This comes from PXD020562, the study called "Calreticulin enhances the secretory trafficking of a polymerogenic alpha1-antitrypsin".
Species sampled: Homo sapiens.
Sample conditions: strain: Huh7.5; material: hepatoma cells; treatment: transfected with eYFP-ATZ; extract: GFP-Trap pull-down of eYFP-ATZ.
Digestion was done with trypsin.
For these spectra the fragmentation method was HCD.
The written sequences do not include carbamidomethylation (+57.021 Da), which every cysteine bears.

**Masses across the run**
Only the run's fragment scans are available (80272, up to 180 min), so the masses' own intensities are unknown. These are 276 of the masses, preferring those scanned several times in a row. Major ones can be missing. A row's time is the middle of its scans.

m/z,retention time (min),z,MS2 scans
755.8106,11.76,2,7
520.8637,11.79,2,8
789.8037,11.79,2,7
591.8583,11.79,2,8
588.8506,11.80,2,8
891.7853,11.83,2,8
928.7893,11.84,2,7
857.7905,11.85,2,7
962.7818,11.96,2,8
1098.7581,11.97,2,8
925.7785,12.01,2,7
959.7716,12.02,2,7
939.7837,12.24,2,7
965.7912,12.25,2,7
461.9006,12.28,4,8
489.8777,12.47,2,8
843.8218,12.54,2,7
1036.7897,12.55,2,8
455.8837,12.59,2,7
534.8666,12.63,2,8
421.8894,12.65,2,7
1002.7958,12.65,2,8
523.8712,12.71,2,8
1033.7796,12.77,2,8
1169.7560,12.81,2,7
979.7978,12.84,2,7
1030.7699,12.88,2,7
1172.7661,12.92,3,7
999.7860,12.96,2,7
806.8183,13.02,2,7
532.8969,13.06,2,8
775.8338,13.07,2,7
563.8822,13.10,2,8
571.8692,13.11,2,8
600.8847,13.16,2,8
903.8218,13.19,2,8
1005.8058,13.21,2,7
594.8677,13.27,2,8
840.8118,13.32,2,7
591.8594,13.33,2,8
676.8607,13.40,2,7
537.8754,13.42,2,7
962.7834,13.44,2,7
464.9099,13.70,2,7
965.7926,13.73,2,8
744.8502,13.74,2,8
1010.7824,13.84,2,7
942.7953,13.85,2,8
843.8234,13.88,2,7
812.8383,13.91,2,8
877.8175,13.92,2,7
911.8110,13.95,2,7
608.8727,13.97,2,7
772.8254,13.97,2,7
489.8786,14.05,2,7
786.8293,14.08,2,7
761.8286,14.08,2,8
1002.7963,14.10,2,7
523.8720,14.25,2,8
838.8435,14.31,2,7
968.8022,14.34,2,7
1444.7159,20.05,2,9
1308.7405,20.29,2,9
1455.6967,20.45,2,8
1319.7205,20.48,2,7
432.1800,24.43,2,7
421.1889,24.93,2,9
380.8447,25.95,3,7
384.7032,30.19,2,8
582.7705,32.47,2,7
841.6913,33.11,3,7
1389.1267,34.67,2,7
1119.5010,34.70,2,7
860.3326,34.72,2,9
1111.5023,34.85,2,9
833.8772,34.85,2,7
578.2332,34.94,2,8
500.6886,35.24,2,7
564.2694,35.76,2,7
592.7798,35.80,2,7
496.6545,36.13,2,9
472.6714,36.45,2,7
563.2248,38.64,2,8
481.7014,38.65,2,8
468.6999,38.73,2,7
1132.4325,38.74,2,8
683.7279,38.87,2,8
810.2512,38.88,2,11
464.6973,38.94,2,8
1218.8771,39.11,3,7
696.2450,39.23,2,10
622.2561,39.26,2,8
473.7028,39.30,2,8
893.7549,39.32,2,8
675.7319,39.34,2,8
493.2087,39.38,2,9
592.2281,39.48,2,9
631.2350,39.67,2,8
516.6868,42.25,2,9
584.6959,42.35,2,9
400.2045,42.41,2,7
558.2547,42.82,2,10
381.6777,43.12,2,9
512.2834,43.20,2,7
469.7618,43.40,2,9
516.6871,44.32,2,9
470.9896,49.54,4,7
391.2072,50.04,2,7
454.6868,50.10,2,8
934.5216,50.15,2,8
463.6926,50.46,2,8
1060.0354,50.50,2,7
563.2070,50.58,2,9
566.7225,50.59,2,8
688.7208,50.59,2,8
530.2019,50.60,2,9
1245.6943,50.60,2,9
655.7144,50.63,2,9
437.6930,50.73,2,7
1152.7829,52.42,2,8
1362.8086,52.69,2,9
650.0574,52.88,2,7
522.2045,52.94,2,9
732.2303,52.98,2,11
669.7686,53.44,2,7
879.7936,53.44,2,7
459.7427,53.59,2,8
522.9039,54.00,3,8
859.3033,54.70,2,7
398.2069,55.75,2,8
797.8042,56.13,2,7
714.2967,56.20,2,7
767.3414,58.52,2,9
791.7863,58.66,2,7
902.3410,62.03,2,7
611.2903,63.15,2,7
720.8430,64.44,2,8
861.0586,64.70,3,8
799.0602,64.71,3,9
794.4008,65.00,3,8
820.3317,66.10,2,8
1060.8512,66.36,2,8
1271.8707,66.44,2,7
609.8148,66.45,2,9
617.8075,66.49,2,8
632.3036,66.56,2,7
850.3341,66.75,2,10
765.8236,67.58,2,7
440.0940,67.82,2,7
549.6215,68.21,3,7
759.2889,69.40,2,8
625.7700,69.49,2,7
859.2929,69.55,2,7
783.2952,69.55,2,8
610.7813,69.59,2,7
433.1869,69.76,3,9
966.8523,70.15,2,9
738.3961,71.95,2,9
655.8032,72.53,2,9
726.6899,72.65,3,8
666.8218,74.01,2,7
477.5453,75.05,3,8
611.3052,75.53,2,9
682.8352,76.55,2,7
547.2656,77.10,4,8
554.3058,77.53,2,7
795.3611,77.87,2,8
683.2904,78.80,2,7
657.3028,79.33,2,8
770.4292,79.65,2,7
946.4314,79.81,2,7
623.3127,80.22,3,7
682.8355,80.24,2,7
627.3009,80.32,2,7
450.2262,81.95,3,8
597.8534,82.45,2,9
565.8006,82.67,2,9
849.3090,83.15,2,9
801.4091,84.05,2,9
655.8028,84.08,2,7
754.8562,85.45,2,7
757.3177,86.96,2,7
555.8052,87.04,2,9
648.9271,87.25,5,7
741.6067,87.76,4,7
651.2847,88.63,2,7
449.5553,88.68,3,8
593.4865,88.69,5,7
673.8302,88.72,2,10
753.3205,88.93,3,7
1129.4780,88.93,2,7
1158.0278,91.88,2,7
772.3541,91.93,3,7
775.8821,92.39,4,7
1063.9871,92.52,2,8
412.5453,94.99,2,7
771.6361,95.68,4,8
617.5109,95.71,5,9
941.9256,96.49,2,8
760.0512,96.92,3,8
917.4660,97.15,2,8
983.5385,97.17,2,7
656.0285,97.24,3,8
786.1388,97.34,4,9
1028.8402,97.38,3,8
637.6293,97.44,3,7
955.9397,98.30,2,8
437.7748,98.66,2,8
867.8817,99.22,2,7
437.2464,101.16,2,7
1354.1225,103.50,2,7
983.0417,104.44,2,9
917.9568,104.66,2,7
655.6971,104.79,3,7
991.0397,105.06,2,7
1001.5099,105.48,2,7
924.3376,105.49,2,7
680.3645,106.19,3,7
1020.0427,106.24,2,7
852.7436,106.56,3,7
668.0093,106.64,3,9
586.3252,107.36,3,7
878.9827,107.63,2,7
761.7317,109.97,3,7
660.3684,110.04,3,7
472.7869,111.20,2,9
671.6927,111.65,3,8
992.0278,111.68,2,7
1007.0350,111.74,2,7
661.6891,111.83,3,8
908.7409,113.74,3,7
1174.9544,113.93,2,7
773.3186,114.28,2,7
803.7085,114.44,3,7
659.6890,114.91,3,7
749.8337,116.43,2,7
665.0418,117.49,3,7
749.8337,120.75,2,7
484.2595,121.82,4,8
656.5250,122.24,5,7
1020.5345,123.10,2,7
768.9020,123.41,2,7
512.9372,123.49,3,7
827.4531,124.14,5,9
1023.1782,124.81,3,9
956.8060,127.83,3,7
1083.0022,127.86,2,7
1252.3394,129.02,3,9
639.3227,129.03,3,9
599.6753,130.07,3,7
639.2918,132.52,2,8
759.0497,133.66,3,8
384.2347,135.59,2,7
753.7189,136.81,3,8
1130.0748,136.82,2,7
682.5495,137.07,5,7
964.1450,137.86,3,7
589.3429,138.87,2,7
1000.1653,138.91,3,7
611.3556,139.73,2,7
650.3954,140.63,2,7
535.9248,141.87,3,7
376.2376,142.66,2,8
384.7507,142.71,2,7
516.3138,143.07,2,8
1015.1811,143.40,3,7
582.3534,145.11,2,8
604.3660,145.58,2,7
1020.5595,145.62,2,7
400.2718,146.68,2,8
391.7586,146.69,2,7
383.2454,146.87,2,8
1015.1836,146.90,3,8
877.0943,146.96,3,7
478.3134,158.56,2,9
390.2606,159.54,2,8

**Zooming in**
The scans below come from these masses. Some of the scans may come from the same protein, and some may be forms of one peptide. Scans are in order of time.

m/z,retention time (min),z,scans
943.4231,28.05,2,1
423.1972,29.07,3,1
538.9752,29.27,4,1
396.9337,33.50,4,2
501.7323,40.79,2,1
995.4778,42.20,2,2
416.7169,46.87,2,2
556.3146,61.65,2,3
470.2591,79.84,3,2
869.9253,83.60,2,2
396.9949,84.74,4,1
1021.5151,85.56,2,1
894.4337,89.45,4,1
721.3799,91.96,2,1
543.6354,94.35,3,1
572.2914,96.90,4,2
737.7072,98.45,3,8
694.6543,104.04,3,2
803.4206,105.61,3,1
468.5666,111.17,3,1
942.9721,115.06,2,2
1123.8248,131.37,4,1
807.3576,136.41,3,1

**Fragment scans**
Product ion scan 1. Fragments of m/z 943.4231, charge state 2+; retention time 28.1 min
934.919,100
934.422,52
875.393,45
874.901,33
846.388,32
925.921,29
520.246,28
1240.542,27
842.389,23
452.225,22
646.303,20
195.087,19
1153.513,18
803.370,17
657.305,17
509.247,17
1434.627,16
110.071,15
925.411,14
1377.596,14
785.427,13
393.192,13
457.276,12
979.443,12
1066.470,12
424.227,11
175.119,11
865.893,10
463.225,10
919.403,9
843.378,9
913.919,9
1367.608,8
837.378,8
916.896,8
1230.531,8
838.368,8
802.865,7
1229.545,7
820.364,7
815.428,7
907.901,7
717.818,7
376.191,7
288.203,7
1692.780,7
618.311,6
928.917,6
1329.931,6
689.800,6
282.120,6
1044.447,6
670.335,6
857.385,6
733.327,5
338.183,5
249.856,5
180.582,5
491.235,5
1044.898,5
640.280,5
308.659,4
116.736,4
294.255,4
Match: HGSGLGHSSSHGQHGSGSGR
Estimated confidence: confident
Competing matches: -
From: Hornerin (HRNR, Q86YZ3), a common contaminant
Assignments: Imm-H = 110.071, y1 = 175.119, b2 = 195.087, b3 = 282.120, y4 = 376.191, a5 = 424.227, b5 = 452.225, y5 = 463.225, b6-H2O = 491.235, b6 = 509.247, y6 = 520.246, a7 = 618.311, y7-NH3 = 640.280, b7 = 646.303, y7 = 657.305, y15^2+ = 717.818, b8 = 733.327, y17^2+ = 802.865, b9 = 820.364, y18-H2O^2+ = 837.378, y9 = 842.389, y18^2+ = 846.388, y19-H2O^2+ = 865.893, y19^2+ = 874.901, precursor-H2O^2+ = 934.422, precursor-NH3^2+ = 934.919, y10 = 979.443, b11 = 1044.447, y11 = 1066.470, y12 = 1153.513, b13 = 1229.545, y13 = 1240.542, y14 = 1377.596, y15 = 1434.627

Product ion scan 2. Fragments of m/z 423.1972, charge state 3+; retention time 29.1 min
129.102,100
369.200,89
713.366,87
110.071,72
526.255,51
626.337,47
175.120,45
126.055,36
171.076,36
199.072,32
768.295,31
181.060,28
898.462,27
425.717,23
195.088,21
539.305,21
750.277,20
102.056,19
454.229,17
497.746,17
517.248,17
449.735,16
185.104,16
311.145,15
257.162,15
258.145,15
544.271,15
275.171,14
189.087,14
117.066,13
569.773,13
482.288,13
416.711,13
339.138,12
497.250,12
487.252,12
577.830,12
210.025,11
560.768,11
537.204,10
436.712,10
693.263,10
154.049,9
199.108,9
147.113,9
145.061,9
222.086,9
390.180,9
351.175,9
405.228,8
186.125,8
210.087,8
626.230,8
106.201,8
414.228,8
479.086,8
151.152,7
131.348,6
Match: ESGSGHSSGLGHR
Estimated confidence: confident
Competing matches: -
From: Hornerin (HRNR, Q86YZ3), a common contaminant
Assignments: a1 = 102.056, Imm-H = 110.071, internal-SG-CO = 117.066, internal-SG = 145.061, y1 = 175.120, y3^2+ = 185.104, a2 = 189.087, internal-GH = 195.088, b2-H2O = 199.072, internal-SGL = 258.145, y11^3+ = 351.175, y3 = 369.200, y8-H2O^2+ = 416.711, y8^2+ = 425.717, y9^2+ = 454.229, y4 = 482.288, y10^2+ = 497.746, y11-H2O^2+ = 517.248, y11^2+ = 526.255, b6-H2O = 537.204, y5 = 539.305, y12-H2O^2+ = 560.768, y12^2+ = 569.773, y6 = 626.337, y7 = 713.366, b9-H2O = 768.295

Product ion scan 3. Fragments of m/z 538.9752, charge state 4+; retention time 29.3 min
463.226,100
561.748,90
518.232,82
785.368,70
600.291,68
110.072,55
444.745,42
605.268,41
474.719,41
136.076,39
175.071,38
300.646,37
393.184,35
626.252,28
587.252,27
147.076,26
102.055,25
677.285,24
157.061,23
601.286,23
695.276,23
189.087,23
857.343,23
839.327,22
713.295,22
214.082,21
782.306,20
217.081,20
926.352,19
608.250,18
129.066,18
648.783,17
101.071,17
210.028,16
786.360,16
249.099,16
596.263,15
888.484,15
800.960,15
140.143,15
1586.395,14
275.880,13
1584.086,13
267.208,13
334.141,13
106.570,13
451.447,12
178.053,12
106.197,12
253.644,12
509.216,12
Match: SEQHGSSSGSSSSYGQHGSGSR
Estimated confidence: confident
Competing matches: -
From: Hornerin (HRNR, Q86YZ3), a common contaminant
Assignments: Imm-Q = 101.071, Imm-E = 102.055, Imm-H = 110.072, Imm-Y = 136.076, internal-SS-CO = 147.076, internal-SS-H2O = 157.061, internal-SS = 175.071, a2 = 189.087, b2 = 217.081, y6^2+ = 300.646, y8^2+ = 393.184, y5 = 463.226, y9^2+ = 474.719, y10^2+ = 518.232, y11^2+ = 561.748, y12-H2O^2+ = 596.263, y6 = 600.291, y12^2+ = 605.268, b6-H2O = 608.250, b6 = 626.252, y13^2+ = 648.783, y14^2+ = 677.285, b7-H2O = 695.276, b7 = 713.295, b8-H2O = 782.306, y8 = 785.368, b9-H2O = 839.327, b9 = 857.343, b10-H2O = 926.352

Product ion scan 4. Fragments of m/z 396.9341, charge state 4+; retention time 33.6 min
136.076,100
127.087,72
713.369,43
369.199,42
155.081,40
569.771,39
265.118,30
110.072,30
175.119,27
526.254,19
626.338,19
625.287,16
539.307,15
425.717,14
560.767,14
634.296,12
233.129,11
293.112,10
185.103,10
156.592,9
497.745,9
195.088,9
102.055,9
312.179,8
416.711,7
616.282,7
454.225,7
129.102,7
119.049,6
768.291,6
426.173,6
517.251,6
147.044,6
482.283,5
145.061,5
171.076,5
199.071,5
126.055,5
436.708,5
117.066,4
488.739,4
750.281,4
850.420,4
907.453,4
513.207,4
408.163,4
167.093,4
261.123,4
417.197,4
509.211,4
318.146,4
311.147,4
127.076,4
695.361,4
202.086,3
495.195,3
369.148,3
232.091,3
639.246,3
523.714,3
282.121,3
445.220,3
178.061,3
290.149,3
Relative to scan 2, the neutral mass is about 317.14 Da heavier. The peaks in common include scan 2's y5, y6, y7, y8^2+, y9^2+, y10^2+, y11^2+ and y12^2+.
Match: GPYESGSGHSSGLGHR
Estimated confidence: confident
Competing matches: -
From: Hornerin (HRNR, Q86YZ3), a common contaminant
Assignments: Imm-E = 102.055, Imm-H = 110.072, internal-SG-CO = 117.066, a2 = 127.087, Imm-Y = 136.076, internal-SG = 145.061, b2 = 155.081, y2^2+ = 156.592, internal-GH-CO = 167.093, y1 = 175.119, y3^2+ = 185.103, internal-GH = 195.088, internal-SGS = 232.091, y4-NH3^2+ = 233.129, internal-PY = 261.123, internal-YE-CO = 265.118, internal-SGH = 282.121, a3 = 290.149, internal-YE = 293.112, y2 = 312.179, b3 = 318.146, y3 = 369.199, y8-H2O^2+ = 416.711, y8^2+ = 425.717, y9-H2O^2+ = 445.220, y9^2+ = 454.225, y4 = 482.283, y10-H2O^2+ = 488.739, y10^2+ = 497.745, y11-H2O^2+ = 517.251, b11^2+ = 523.714, y11^2+ = 526.254, y5 = 539.307, y12-H2O^2+ = 560.767, y12^2+ = 569.771, y13-H2O^2+ = 625.287, y6 = 626.338, y13^2+ = 634.296, y7-H2O = 695.361, y7 = 713.369, y8 = 850.420, y9 = 907.453

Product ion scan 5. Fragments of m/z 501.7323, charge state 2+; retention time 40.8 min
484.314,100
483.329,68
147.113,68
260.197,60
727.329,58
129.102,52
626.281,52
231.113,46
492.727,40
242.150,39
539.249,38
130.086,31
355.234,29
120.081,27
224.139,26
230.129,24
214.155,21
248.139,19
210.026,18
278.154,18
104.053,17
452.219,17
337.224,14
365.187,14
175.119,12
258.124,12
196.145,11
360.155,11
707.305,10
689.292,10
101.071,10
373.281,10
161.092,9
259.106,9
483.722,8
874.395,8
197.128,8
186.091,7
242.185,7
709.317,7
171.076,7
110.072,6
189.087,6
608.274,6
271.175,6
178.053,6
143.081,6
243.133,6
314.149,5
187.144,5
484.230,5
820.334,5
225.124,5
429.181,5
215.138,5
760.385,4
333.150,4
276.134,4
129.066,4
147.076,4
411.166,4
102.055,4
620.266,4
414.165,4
Match: QFTSSSSMK
Estimated confidence: confident
Competing matches: -
From: Keratin, type I cytoskeletal 14 (KRT14, P02533) (or a close relative), a common contaminant
Assignments: a1 = 101.071, Imm-M = 104.053, Imm-F = 120.081, y1-H2O = 129.102, y1-NH3 = 130.086, y1 = 147.113, internal-TS-CO = 161.092, internal-TS-H2O = 171.076, internal-TS = 189.087, a2 = 248.139, b2-H2O = 258.124, b2-NH3 = 259.106, b2 = 276.134, y2 = 278.154, b3-NH3 = 360.155, y3 = 365.187, y4 = 452.219, precursor-H2O^2+ = 492.727, y5 = 539.249, y6-H2O = 608.274, b6-H2O = 620.266, y6 = 626.281, b7-H2O = 707.305, y7-H2O = 709.317, y7 = 727.329, y8 = 874.395

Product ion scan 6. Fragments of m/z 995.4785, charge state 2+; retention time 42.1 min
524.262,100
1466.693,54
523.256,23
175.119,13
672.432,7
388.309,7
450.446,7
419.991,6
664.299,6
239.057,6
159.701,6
Match: RPDTTRLYDFNSYWR
Estimated confidence: possible
Competing matches: -
From: Iduronate 2-sulfatase (IDS, P22304), if the peptide is right
Assignments: y1 = 175.119, y3 = 524.262, b12 = 1466.693

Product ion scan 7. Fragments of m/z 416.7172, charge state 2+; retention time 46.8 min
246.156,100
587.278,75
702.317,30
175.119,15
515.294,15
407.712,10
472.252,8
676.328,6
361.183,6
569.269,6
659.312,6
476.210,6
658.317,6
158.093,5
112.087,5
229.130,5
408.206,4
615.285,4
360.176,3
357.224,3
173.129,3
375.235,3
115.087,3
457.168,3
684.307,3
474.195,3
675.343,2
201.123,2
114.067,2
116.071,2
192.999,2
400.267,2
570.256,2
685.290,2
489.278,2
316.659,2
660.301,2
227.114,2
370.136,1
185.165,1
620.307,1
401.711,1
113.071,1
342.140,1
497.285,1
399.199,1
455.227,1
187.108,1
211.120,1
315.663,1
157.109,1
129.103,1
Match: RSLDDAR
Estimated confidence: confident
Competing matches: -
From: Microtubule-actin cross-linking factor 1, isoforms 1/2/3/4/5 (MACF1, Q9UPN3) (or a close relative)
Assignments: Imm-R-NH3 = 112.087, y1-H2O = 157.109, y1-NH3 = 158.093, internal-SL-CO = 173.129, y1 = 175.119, internal-SL = 201.123, b2-NH3 = 227.114, y2-NH3 = 229.130, y2 = 246.156, b3 = 357.224, y3 = 361.183, precursor-H2O^2+ = 407.712, precursor-NH3^2+ = 408.206, b4-NH3 = 455.227, b4 = 472.252, y4 = 476.210, b5-H2O = 569.269, b5-NH3 = 570.256, b5 = 587.278, b6 = 658.317, y6 = 676.328

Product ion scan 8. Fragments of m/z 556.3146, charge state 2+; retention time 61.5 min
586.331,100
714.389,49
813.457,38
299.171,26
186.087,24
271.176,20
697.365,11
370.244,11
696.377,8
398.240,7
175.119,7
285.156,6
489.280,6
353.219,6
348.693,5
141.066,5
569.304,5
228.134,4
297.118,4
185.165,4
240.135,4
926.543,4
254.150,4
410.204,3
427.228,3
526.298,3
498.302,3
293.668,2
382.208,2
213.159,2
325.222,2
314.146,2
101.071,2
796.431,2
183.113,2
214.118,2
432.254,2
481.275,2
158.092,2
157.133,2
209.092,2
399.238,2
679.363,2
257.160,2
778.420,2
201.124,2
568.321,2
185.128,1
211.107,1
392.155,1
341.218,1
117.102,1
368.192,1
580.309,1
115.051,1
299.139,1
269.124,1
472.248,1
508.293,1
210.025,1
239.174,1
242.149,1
Match: GGGLIQPGGSLR
Estimated confidence: confident
Competing matches: -
From: Immunoglobulin alpha-2 heavy chain (P0DOX2) (or a close relative)
Assignments: Imm-Q = 101.071, b2 = 115.051, y1-NH3 = 158.092, y1 = 175.119, internal-SL-H2O = 183.113, internal-SL = 201.124, internal-GGL = 228.134, internal-IQ = 242.149, a4 = 257.160, y2-NH3 = 271.176, b4 = 285.156, y6^2+ = 293.668, internal-GGLI = 341.218, y7-H2O^2+ = 348.693, a5 = 370.244, b5 = 398.240, y4 = 432.254, y5-NH3 = 472.248, y5 = 489.280, a6 = 498.302, b6-H2O = 508.293, b6 = 526.298, y6-H2O = 568.321, y6-NH3 = 569.304, y6 = 586.331, y7-H2O = 696.377, y7-NH3 = 697.365, y7 = 714.389

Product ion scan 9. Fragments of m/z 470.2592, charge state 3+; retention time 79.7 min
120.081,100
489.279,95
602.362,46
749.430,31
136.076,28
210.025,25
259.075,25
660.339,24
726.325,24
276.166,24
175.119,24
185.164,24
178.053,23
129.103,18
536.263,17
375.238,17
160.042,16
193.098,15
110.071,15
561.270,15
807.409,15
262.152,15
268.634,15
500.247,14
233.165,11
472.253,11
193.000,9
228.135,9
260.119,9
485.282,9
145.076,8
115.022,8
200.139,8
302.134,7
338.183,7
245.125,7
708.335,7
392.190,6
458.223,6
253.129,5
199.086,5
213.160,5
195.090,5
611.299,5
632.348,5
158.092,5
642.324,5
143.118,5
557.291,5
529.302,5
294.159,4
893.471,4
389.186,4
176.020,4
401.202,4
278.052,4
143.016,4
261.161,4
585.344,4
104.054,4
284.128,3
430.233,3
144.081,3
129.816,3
Match: MKETAVFINISR
Estimated confidence: confident
Competing matches: -
From: Glyoxylate reductase/hydroxypyruvate reductase (GRHPR, Q9UBQ7)
Assignments: Imm-M = 104.054, Imm-F = 120.081, y1-NH3 = 158.092, y1 = 175.119, internal-IN-CO = 200.139, internal-IN = 228.135, internal-FI-CO = 233.165, y2-NH3 = 245.125, internal-FI = 261.161, y2 = 262.152, internal-ETA = 302.134, y3 = 375.238, b3 = 389.186, internal-ETAV = 401.202, internal-KETA = 430.233, y4-NH3 = 472.253, y4 = 489.279, b5 = 561.270, y5 = 602.362, a6 = 632.348, b6-H2O = 642.324, b6 = 660.339, y6 = 749.430, b7 = 807.409

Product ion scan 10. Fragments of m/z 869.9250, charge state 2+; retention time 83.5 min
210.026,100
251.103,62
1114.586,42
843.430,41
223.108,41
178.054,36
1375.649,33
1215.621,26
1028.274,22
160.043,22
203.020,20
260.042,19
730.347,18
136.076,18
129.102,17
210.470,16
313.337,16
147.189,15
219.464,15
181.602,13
Match: SYLTCHHRLHTGEK
Estimated confidence: possible
Competing matches: -
From: Zinc finger protein 761 (ZNF761, Q86XN6), if the peptide is right
Assignments: y1-H2O = 129.102, Imm-Y = 136.076, a2 = 223.108, b2 = 251.103, y9 = 1114.586, y11 = 1375.649

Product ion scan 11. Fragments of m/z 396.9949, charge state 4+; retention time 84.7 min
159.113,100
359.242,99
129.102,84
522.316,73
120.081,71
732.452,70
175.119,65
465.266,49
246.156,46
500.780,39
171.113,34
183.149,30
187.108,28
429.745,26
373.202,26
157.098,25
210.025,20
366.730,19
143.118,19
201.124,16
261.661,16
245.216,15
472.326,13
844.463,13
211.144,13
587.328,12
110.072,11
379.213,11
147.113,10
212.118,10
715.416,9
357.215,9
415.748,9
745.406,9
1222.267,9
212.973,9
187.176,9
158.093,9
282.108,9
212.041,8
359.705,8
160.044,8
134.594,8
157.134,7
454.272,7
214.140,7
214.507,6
Match: GVEKPPHLAALILAR
Estimated confidence: confident
Competing matches: -
From: N-acylneuraminate cytidylyltransferase (CMAS, Q8NFW8)
Assignments: Imm-H = 110.072, a2 = 129.102, b2 = 157.098, y1-NH3 = 158.093, y1 = 175.119, y2 = 246.156, internal-VEK = 357.215, y3 = 359.242, b7^2+ = 373.202, b8^2+ = 429.745, b9^2+ = 465.266, y4 = 472.326, b10^2+ = 500.780, internal-PPHLAA = 587.328, b7 = 745.406

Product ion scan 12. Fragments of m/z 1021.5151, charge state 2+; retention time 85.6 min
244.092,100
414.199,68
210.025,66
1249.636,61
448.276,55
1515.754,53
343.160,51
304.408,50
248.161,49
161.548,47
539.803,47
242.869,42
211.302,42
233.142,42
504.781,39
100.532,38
Match: DQVAIHEAMEQQTISITK
Estimated confidence: probable
Competing matches: -
From: DNA replication licensing factor MCM6 (MCM6, Q14566)
Assignments: b2 = 244.092, y2 = 248.161, b3 = 343.160, b4 = 414.199, y4 = 448.276, y11 = 1249.636, y13 = 1515.754

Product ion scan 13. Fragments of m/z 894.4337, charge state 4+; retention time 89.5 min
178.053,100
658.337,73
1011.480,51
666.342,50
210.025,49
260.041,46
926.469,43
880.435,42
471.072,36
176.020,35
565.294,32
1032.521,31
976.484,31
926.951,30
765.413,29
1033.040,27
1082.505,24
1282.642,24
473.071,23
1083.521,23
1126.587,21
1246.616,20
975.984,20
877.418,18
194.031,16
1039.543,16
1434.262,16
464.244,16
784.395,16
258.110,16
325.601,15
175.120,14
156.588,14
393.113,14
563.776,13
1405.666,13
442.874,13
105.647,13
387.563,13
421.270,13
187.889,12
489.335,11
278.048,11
Match: TERPVNSAALSPN(deam)YDHVVLGGGQEAMDVTTTSTR
Estimated confidence: likely
Competing matches: -
From: Eukaryotic translation initiation factor 3 subunit I (EIF3I, Q13347), if the peptide is right
Assignments: y1 = 175.120, internal-QE = 258.110, y4 = 464.244, y5 = 565.294, y6 = 666.342, y7 = 765.413, b7 = 784.395, b16^2+ = 877.418, y8 = 880.435, b9 = 926.469, b17^2+ = 926.951, b18^2+ = 976.484, y9 = 1011.480, b19^2+ = 1033.040, b10 = 1039.543, y10 = 1082.505, b11 = 1126.587, b25^2+ = 1282.642, b27^2+ = 1405.666

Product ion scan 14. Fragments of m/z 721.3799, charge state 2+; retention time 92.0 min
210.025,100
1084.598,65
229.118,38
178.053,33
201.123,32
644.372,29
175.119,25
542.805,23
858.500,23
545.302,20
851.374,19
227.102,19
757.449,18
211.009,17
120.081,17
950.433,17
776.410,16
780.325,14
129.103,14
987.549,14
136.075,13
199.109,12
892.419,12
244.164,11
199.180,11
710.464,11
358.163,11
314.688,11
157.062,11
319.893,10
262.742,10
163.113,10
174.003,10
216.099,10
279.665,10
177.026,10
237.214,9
Match: VEEPETLVELQR
Estimated confidence: confident
Competing matches: -
From: ATP synthase mitochondrial F1 complex assembly factor 2 (ATPAF2, Q8N5M1)
Assignments: y1 = 175.119, internal-EP-CO = 199.109, a2 = 201.123, internal-EP = 227.102, b2 = 229.118, b3 = 358.163, y9^2+ = 542.805, y4 = 545.302, y5 = 644.372, y6 = 757.449, y7 = 858.500, y8 = 987.549, y9 = 1084.598

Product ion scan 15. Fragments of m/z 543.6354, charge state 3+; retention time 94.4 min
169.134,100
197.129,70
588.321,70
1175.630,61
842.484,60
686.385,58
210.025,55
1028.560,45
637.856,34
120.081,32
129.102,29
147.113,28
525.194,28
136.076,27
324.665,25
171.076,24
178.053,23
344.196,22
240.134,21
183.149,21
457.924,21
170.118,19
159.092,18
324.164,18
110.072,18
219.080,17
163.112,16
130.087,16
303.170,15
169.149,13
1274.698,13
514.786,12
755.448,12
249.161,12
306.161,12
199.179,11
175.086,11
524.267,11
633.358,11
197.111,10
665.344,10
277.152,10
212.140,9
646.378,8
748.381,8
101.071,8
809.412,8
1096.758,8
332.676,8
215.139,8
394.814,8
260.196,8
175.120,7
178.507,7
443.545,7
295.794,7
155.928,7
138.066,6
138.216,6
Match: GSIPVFWSQRPNLK
Estimated confidence: confident
Competing matches: -
From: Phosphatidylinositol-3-phosphatase SAC1 (SACM1L, Q9NTJ5)
Assignments: Imm-Q = 101.071, Imm-F = 120.081, y1-H2O = 129.102, y1-NH3 = 130.087, y1 = 147.113, Imm-W = 159.092, b3-H2O = 240.134, y2 = 260.196, internal-PVF = 344.196, y11^3+ = 457.924, y8^2+ = 514.786, y9^2+ = 588.321, y10^2+ = 637.856, y11^2+ = 686.385, y6 = 755.448, y7 = 842.484, y8 = 1028.560, y9 = 1175.630, y10 = 1274.698

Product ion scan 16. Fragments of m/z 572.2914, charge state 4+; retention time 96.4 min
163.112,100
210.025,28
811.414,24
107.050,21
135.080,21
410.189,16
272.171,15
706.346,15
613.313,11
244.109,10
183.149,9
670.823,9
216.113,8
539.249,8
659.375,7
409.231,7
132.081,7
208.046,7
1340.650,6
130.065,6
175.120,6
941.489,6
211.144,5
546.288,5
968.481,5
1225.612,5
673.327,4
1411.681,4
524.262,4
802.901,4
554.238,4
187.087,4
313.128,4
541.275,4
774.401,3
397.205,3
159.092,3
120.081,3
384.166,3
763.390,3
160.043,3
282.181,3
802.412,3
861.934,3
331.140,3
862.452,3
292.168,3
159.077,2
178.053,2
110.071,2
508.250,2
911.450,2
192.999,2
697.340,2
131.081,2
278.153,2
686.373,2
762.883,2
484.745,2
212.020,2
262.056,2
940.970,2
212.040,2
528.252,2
Match: not identified

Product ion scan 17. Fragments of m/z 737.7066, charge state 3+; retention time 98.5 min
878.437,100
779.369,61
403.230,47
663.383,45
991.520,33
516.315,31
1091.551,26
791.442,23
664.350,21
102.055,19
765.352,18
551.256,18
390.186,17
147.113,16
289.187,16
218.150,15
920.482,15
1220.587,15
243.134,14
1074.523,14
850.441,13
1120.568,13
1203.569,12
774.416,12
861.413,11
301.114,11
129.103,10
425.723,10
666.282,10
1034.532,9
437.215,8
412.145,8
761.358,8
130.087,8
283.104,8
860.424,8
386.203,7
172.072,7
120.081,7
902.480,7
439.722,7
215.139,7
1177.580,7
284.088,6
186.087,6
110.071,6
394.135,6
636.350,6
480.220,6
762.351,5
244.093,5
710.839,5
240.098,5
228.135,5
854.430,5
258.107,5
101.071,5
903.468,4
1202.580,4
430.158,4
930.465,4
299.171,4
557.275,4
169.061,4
Match: LGEHNIDVLEGNEQFINAAK
Estimated confidence: confident
Competing matches: -
From: Trypsin (P00761, Sus scrofa), a common contaminant
Assignments: Imm-Q = 101.071, Imm-E = 102.055, Imm-H = 110.071, Imm-F = 120.081, y1-H2O = 129.103, y1-NH3 = 130.087, y1 = 147.113, internal-GN = 172.072, internal-NA = 186.087, internal-LE-CO = 215.139, y2 = 218.150, internal-NI = 228.135, internal-EQ-H2O = 240.098, internal-LE = 243.134, internal-NE = 244.093, internal-EQ = 258.107, internal-EGN-H2O = 283.104, y3 = 289.187, internal-INA = 299.171, internal-EGN = 301.114, y4-NH3 = 386.203, b7^2+ = 390.186, y4 = 403.230, internal-EGNE = 430.158, b4 = 437.215, b8^2+ = 439.722, internal-HNID = 480.220, y5 = 516.315, b5 = 551.256, y6 = 663.383, b13^2+ = 710.839, b7-H2O = 761.358, y7-NH3 = 774.416, b7 = 779.369, y7 = 791.442, a8 = 850.441, b8-H2O = 860.424, b8-NH3 = 861.413, b8 = 878.437, y8-H2O = 902.480, y8 = 920.482, b9 = 991.520, y9 = 1034.532, y10-NH3 = 1074.523, y10 = 1091.551, b10 = 1120.568, b11 = 1177.580, y11-H2O = 1202.580, y11-NH3 = 1203.569, y11 = 1220.587

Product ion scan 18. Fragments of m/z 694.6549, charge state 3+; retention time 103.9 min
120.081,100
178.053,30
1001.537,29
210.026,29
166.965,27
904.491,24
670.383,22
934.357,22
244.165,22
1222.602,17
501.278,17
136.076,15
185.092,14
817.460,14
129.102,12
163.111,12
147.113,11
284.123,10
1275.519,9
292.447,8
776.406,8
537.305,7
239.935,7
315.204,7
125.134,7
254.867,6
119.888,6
Match: APDMSSSEEFPSFGAQVAPK
Estimated confidence: probable
Competing matches: -
From: Vigilin (HDLBP, Q00341)
Assignments: Imm-F = 120.081, y1-H2O = 129.102, y1 = 147.113, internal-PS = 185.092, y2 = 244.165, b3 = 284.123, y3 = 315.204, y10^2+ = 501.278, y7 = 670.383, y8 = 817.460, y9 = 904.491, b9 = 934.357, y10 = 1001.537

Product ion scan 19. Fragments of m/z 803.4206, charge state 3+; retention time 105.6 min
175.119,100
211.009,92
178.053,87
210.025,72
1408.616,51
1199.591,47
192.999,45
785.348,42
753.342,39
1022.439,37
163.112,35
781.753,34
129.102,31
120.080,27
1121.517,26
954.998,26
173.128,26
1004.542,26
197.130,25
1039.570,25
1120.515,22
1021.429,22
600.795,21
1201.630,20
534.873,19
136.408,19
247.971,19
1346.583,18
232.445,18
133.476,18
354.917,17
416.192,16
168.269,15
Match: unknown

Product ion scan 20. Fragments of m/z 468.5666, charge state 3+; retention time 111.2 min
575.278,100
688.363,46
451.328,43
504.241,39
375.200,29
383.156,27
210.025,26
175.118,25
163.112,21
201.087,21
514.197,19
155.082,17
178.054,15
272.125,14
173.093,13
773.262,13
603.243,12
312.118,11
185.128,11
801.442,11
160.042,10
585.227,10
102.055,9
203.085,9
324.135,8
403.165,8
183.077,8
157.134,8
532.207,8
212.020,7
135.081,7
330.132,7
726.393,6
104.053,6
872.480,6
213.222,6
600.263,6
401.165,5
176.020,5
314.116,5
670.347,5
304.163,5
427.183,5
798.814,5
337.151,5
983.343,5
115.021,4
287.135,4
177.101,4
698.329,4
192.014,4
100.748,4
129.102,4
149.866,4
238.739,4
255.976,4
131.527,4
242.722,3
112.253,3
Match: EAEAMALLAEAER
Estimated confidence: confident
Competing matches: -
From: Alpha-soluble NSF attachment protein (NAPA, P54920)
Assignments: a1 = 102.055, Imm-M = 104.053, internal-AL-CO = 157.134, a2 = 173.093, y1 = 175.118, b2-H2O = 183.077, internal-AL = 185.128, b2 = 201.087, internal-AM = 203.085, internal-AEA = 272.125, y2-NH3 = 287.135, y2 = 304.163, b3-H2O = 312.118, b3 = 330.132, y3 = 375.200, b4-H2O = 383.156, b4 = 401.165, internal-AEAM = 403.165, y4 = 504.241, b5-H2O = 514.197, b5 = 532.207, y5 = 575.278, b6-H2O = 585.227, b6 = 603.243, y6-H2O = 670.347, y6 = 688.363, y7 = 801.442, y8 = 872.480

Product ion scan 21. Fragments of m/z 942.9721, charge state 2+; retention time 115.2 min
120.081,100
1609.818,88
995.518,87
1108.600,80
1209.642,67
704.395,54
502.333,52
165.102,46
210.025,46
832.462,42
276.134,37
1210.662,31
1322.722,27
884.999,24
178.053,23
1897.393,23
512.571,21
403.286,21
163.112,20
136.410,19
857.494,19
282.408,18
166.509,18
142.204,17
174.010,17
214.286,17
Match: FQDGDLTLYQSN(deam)TILR
Estimated confidence: confident
Competing matches: -
From: Glutathione S-transferase P (GSTP1, P09211)
Assignments: Imm-F = 120.081, b2 = 276.134, y4 = 502.333, y6 = 704.395, y7 = 832.462, y8 = 995.518, y9 = 1108.600, y10 = 1209.642, y11 = 1322.722, y14 = 1609.818

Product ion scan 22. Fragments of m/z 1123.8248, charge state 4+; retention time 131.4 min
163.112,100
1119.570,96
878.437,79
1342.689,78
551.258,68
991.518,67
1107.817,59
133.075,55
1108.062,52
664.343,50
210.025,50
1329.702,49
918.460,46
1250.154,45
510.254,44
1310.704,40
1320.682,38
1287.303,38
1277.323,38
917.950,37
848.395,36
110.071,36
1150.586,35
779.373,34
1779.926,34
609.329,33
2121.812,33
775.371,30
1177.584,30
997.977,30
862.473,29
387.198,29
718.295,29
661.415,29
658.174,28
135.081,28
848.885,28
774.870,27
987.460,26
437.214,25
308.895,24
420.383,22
Match: LGEHNIDVLEGNEQFINAAKIITHPNFN(deam)GNTLDNDIM(ox)LIK
Estimated confidence: possible
Competing matches: LGEHNIDVLEGNEQFINAAKIITHPN(deam)FNGNTLDNDIM(ox)LIK (unlikely); LGEHNIDVLEGNEQFINAAKIITHPNFNGN(deam)TLDNDIM(ox)LIK (unlikely); LGEHNIDVLEGNEQFIN(deam)AAKIITHPNFNGNTLDNDIM(ox)LIK (unlikely)
The doubt is over which residue is modified.
From: Trypsin (P00761, Sus scrofa), a common contaminant, if the peptide is right
Assignments, taking the likeliest candidate: Imm-H = 110.071, b4 = 437.214, b5 = 551.258, b6 = 664.343, b14^2+ = 774.870, b14^2+ 13C = 775.371, b7 = 779.373, b15^2+ = 848.395, y7 = 862.473, b8 = 878.437, y16^2+ = 918.460, b9 = 991.518, precursor-CH4SO^4+ = 1107.817, precursor-CH4SO^4+ 13C = 1108.062, precursor-NH3^4+ = 1119.570, y20^2+ = 1150.586, b11 = 1177.584, y22^2+ = 1250.154, b35^3+ = 1287.303, b24-NH3^2+ = 1320.682, y24^2+ = 1342.689

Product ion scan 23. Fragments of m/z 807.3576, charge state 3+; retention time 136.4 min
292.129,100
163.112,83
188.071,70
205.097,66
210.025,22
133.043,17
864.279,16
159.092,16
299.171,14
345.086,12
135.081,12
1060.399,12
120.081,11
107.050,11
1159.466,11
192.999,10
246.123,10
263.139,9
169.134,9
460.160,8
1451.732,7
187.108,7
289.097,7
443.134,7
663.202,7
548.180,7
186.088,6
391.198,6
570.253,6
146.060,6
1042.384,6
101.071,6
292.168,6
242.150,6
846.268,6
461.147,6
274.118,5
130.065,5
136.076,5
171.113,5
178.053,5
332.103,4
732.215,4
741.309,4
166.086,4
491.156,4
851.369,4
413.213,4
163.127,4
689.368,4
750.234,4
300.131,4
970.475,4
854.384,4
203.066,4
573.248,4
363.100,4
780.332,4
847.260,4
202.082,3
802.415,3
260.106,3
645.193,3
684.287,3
Match: DSCQGDSGGPVVCNGQLQGIVSW
Estimated confidence: confident
Competing matches: -
From: Trypsin (P00761, Sus scrofa), a common contaminant
Assignments: Imm-Q = 101.071, Imm-C(cam) = 133.043, Imm-W = 159.092, internal-GI = 171.113, internal-QG = 186.088, internal-VS = 187.108, internal-SGG = 202.082, b2 = 203.066, y1 = 205.097, internal-QL = 242.150, internal-VC = 260.106, y2-H2O = 274.118, internal-CQ = 289.097, y2 = 292.129, internal-GQL = 299.171, internal-NGQ = 300.131, internal-CNG = 332.103, b3-H2O = 345.086, b3 = 363.100, y3 = 391.198, internal-NGQL = 413.213, internal-CNGQ = 460.160, internal-CQGD = 461.147, b4 = 491.156, b5 = 548.180, b6-H2O = 645.193, b6 = 663.202, y6 = 689.368, b7-H2O = 732.215, b7 = 750.234, b9-H2O = 846.268, b9-NH3 = 847.260, b9 = 864.279, b11-H2O = 1042.384, b11 = 1060.399, b12 = 1159.466

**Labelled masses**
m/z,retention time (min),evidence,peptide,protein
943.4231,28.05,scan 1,HGSGLGHSSSHGQHGSGSGR,"HRNR, a contaminant"
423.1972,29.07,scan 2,ESGSGHSSGLGHR,"HRNR, a contaminant"
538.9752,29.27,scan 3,SEQHGSSSGSSSSYGQHGSGSR,"HRNR, a contaminant"
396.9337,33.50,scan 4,GPYESGSGHSSGLGHR,"HRNR, a contaminant"
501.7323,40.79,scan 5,QFTSSSSMK,"KRT14 (or a close relative), a contaminant"
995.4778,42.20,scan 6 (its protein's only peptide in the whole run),RPDTTRLYDFNSYWR (uncertain),"IDS, if the peptide is right (rests on one peptide)"
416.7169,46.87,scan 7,RSLDDAR,MACF1 (or a close relative)
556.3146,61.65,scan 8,GGGLIQPGGSLR,Immunoglobulin alpha-2 heavy chain (P0DOX2) (or a close relative)
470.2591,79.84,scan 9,MKETAVFINISR,GRHPR
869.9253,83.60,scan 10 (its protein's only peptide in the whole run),SYLTCHHRLHTGEK (uncertain),"ZNF761, if the peptide is right (rests on one peptide)"
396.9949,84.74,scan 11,GVEKPPHLAALILAR,CMAS
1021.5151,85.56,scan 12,DQVAIHEAMEQQTISITK,MCM6
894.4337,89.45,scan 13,TERPVNSAALSPN(deam)YDHVVLGGGQEAMDVTTTSTR (uncertain),"EIF3I, if the peptide is right"
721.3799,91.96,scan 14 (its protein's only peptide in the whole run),VEEPETLVELQR,ATPAF2 (rests on one peptide)
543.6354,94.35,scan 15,GSIPVFWSQRPNLK,SACM1L
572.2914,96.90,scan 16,unknown,-
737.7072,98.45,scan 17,LGEHNIDVLEGNEQFINAAK,"Trypsin (P00761) of Sus scrofa, a contaminant"
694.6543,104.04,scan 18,APDMSSSEEFPSFGAQVAPK,HDLBP
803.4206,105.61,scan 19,unknown,-
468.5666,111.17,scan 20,EAEAMALLAEAER,NAPA
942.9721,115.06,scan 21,FQDGDLTLYQSN(deam)TILR,GSTP1
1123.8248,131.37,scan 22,LGEHNIDVLEGNEQFINAAKIITHPNFN(deam)GNTLDNDIM(ox)LIK (only a guess),"Trypsin (P00761) of Sus scrofa, a contaminant, if the peptide is right"
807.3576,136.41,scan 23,DSCQGDSGGPVVCNGQLQGIVSW,"Trypsin (P00761) of Sus scrofa, a contaminant"

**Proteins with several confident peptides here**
- Scans 1, 2, 3 and 4: 4 peptides of Hornerin (HRNR, Q86YZ3), a common contaminant. These scans cover residues 970-991, 1038-1053 and 1248-1267 of its 2850 residues.
- Scans 17 and 23: 2 peptides of Trypsin (P00761, Sus scrofa), a common contaminant. These scans cover residues 58-77 and 179-201 of its 231 residues. Scan 22 may belong here too.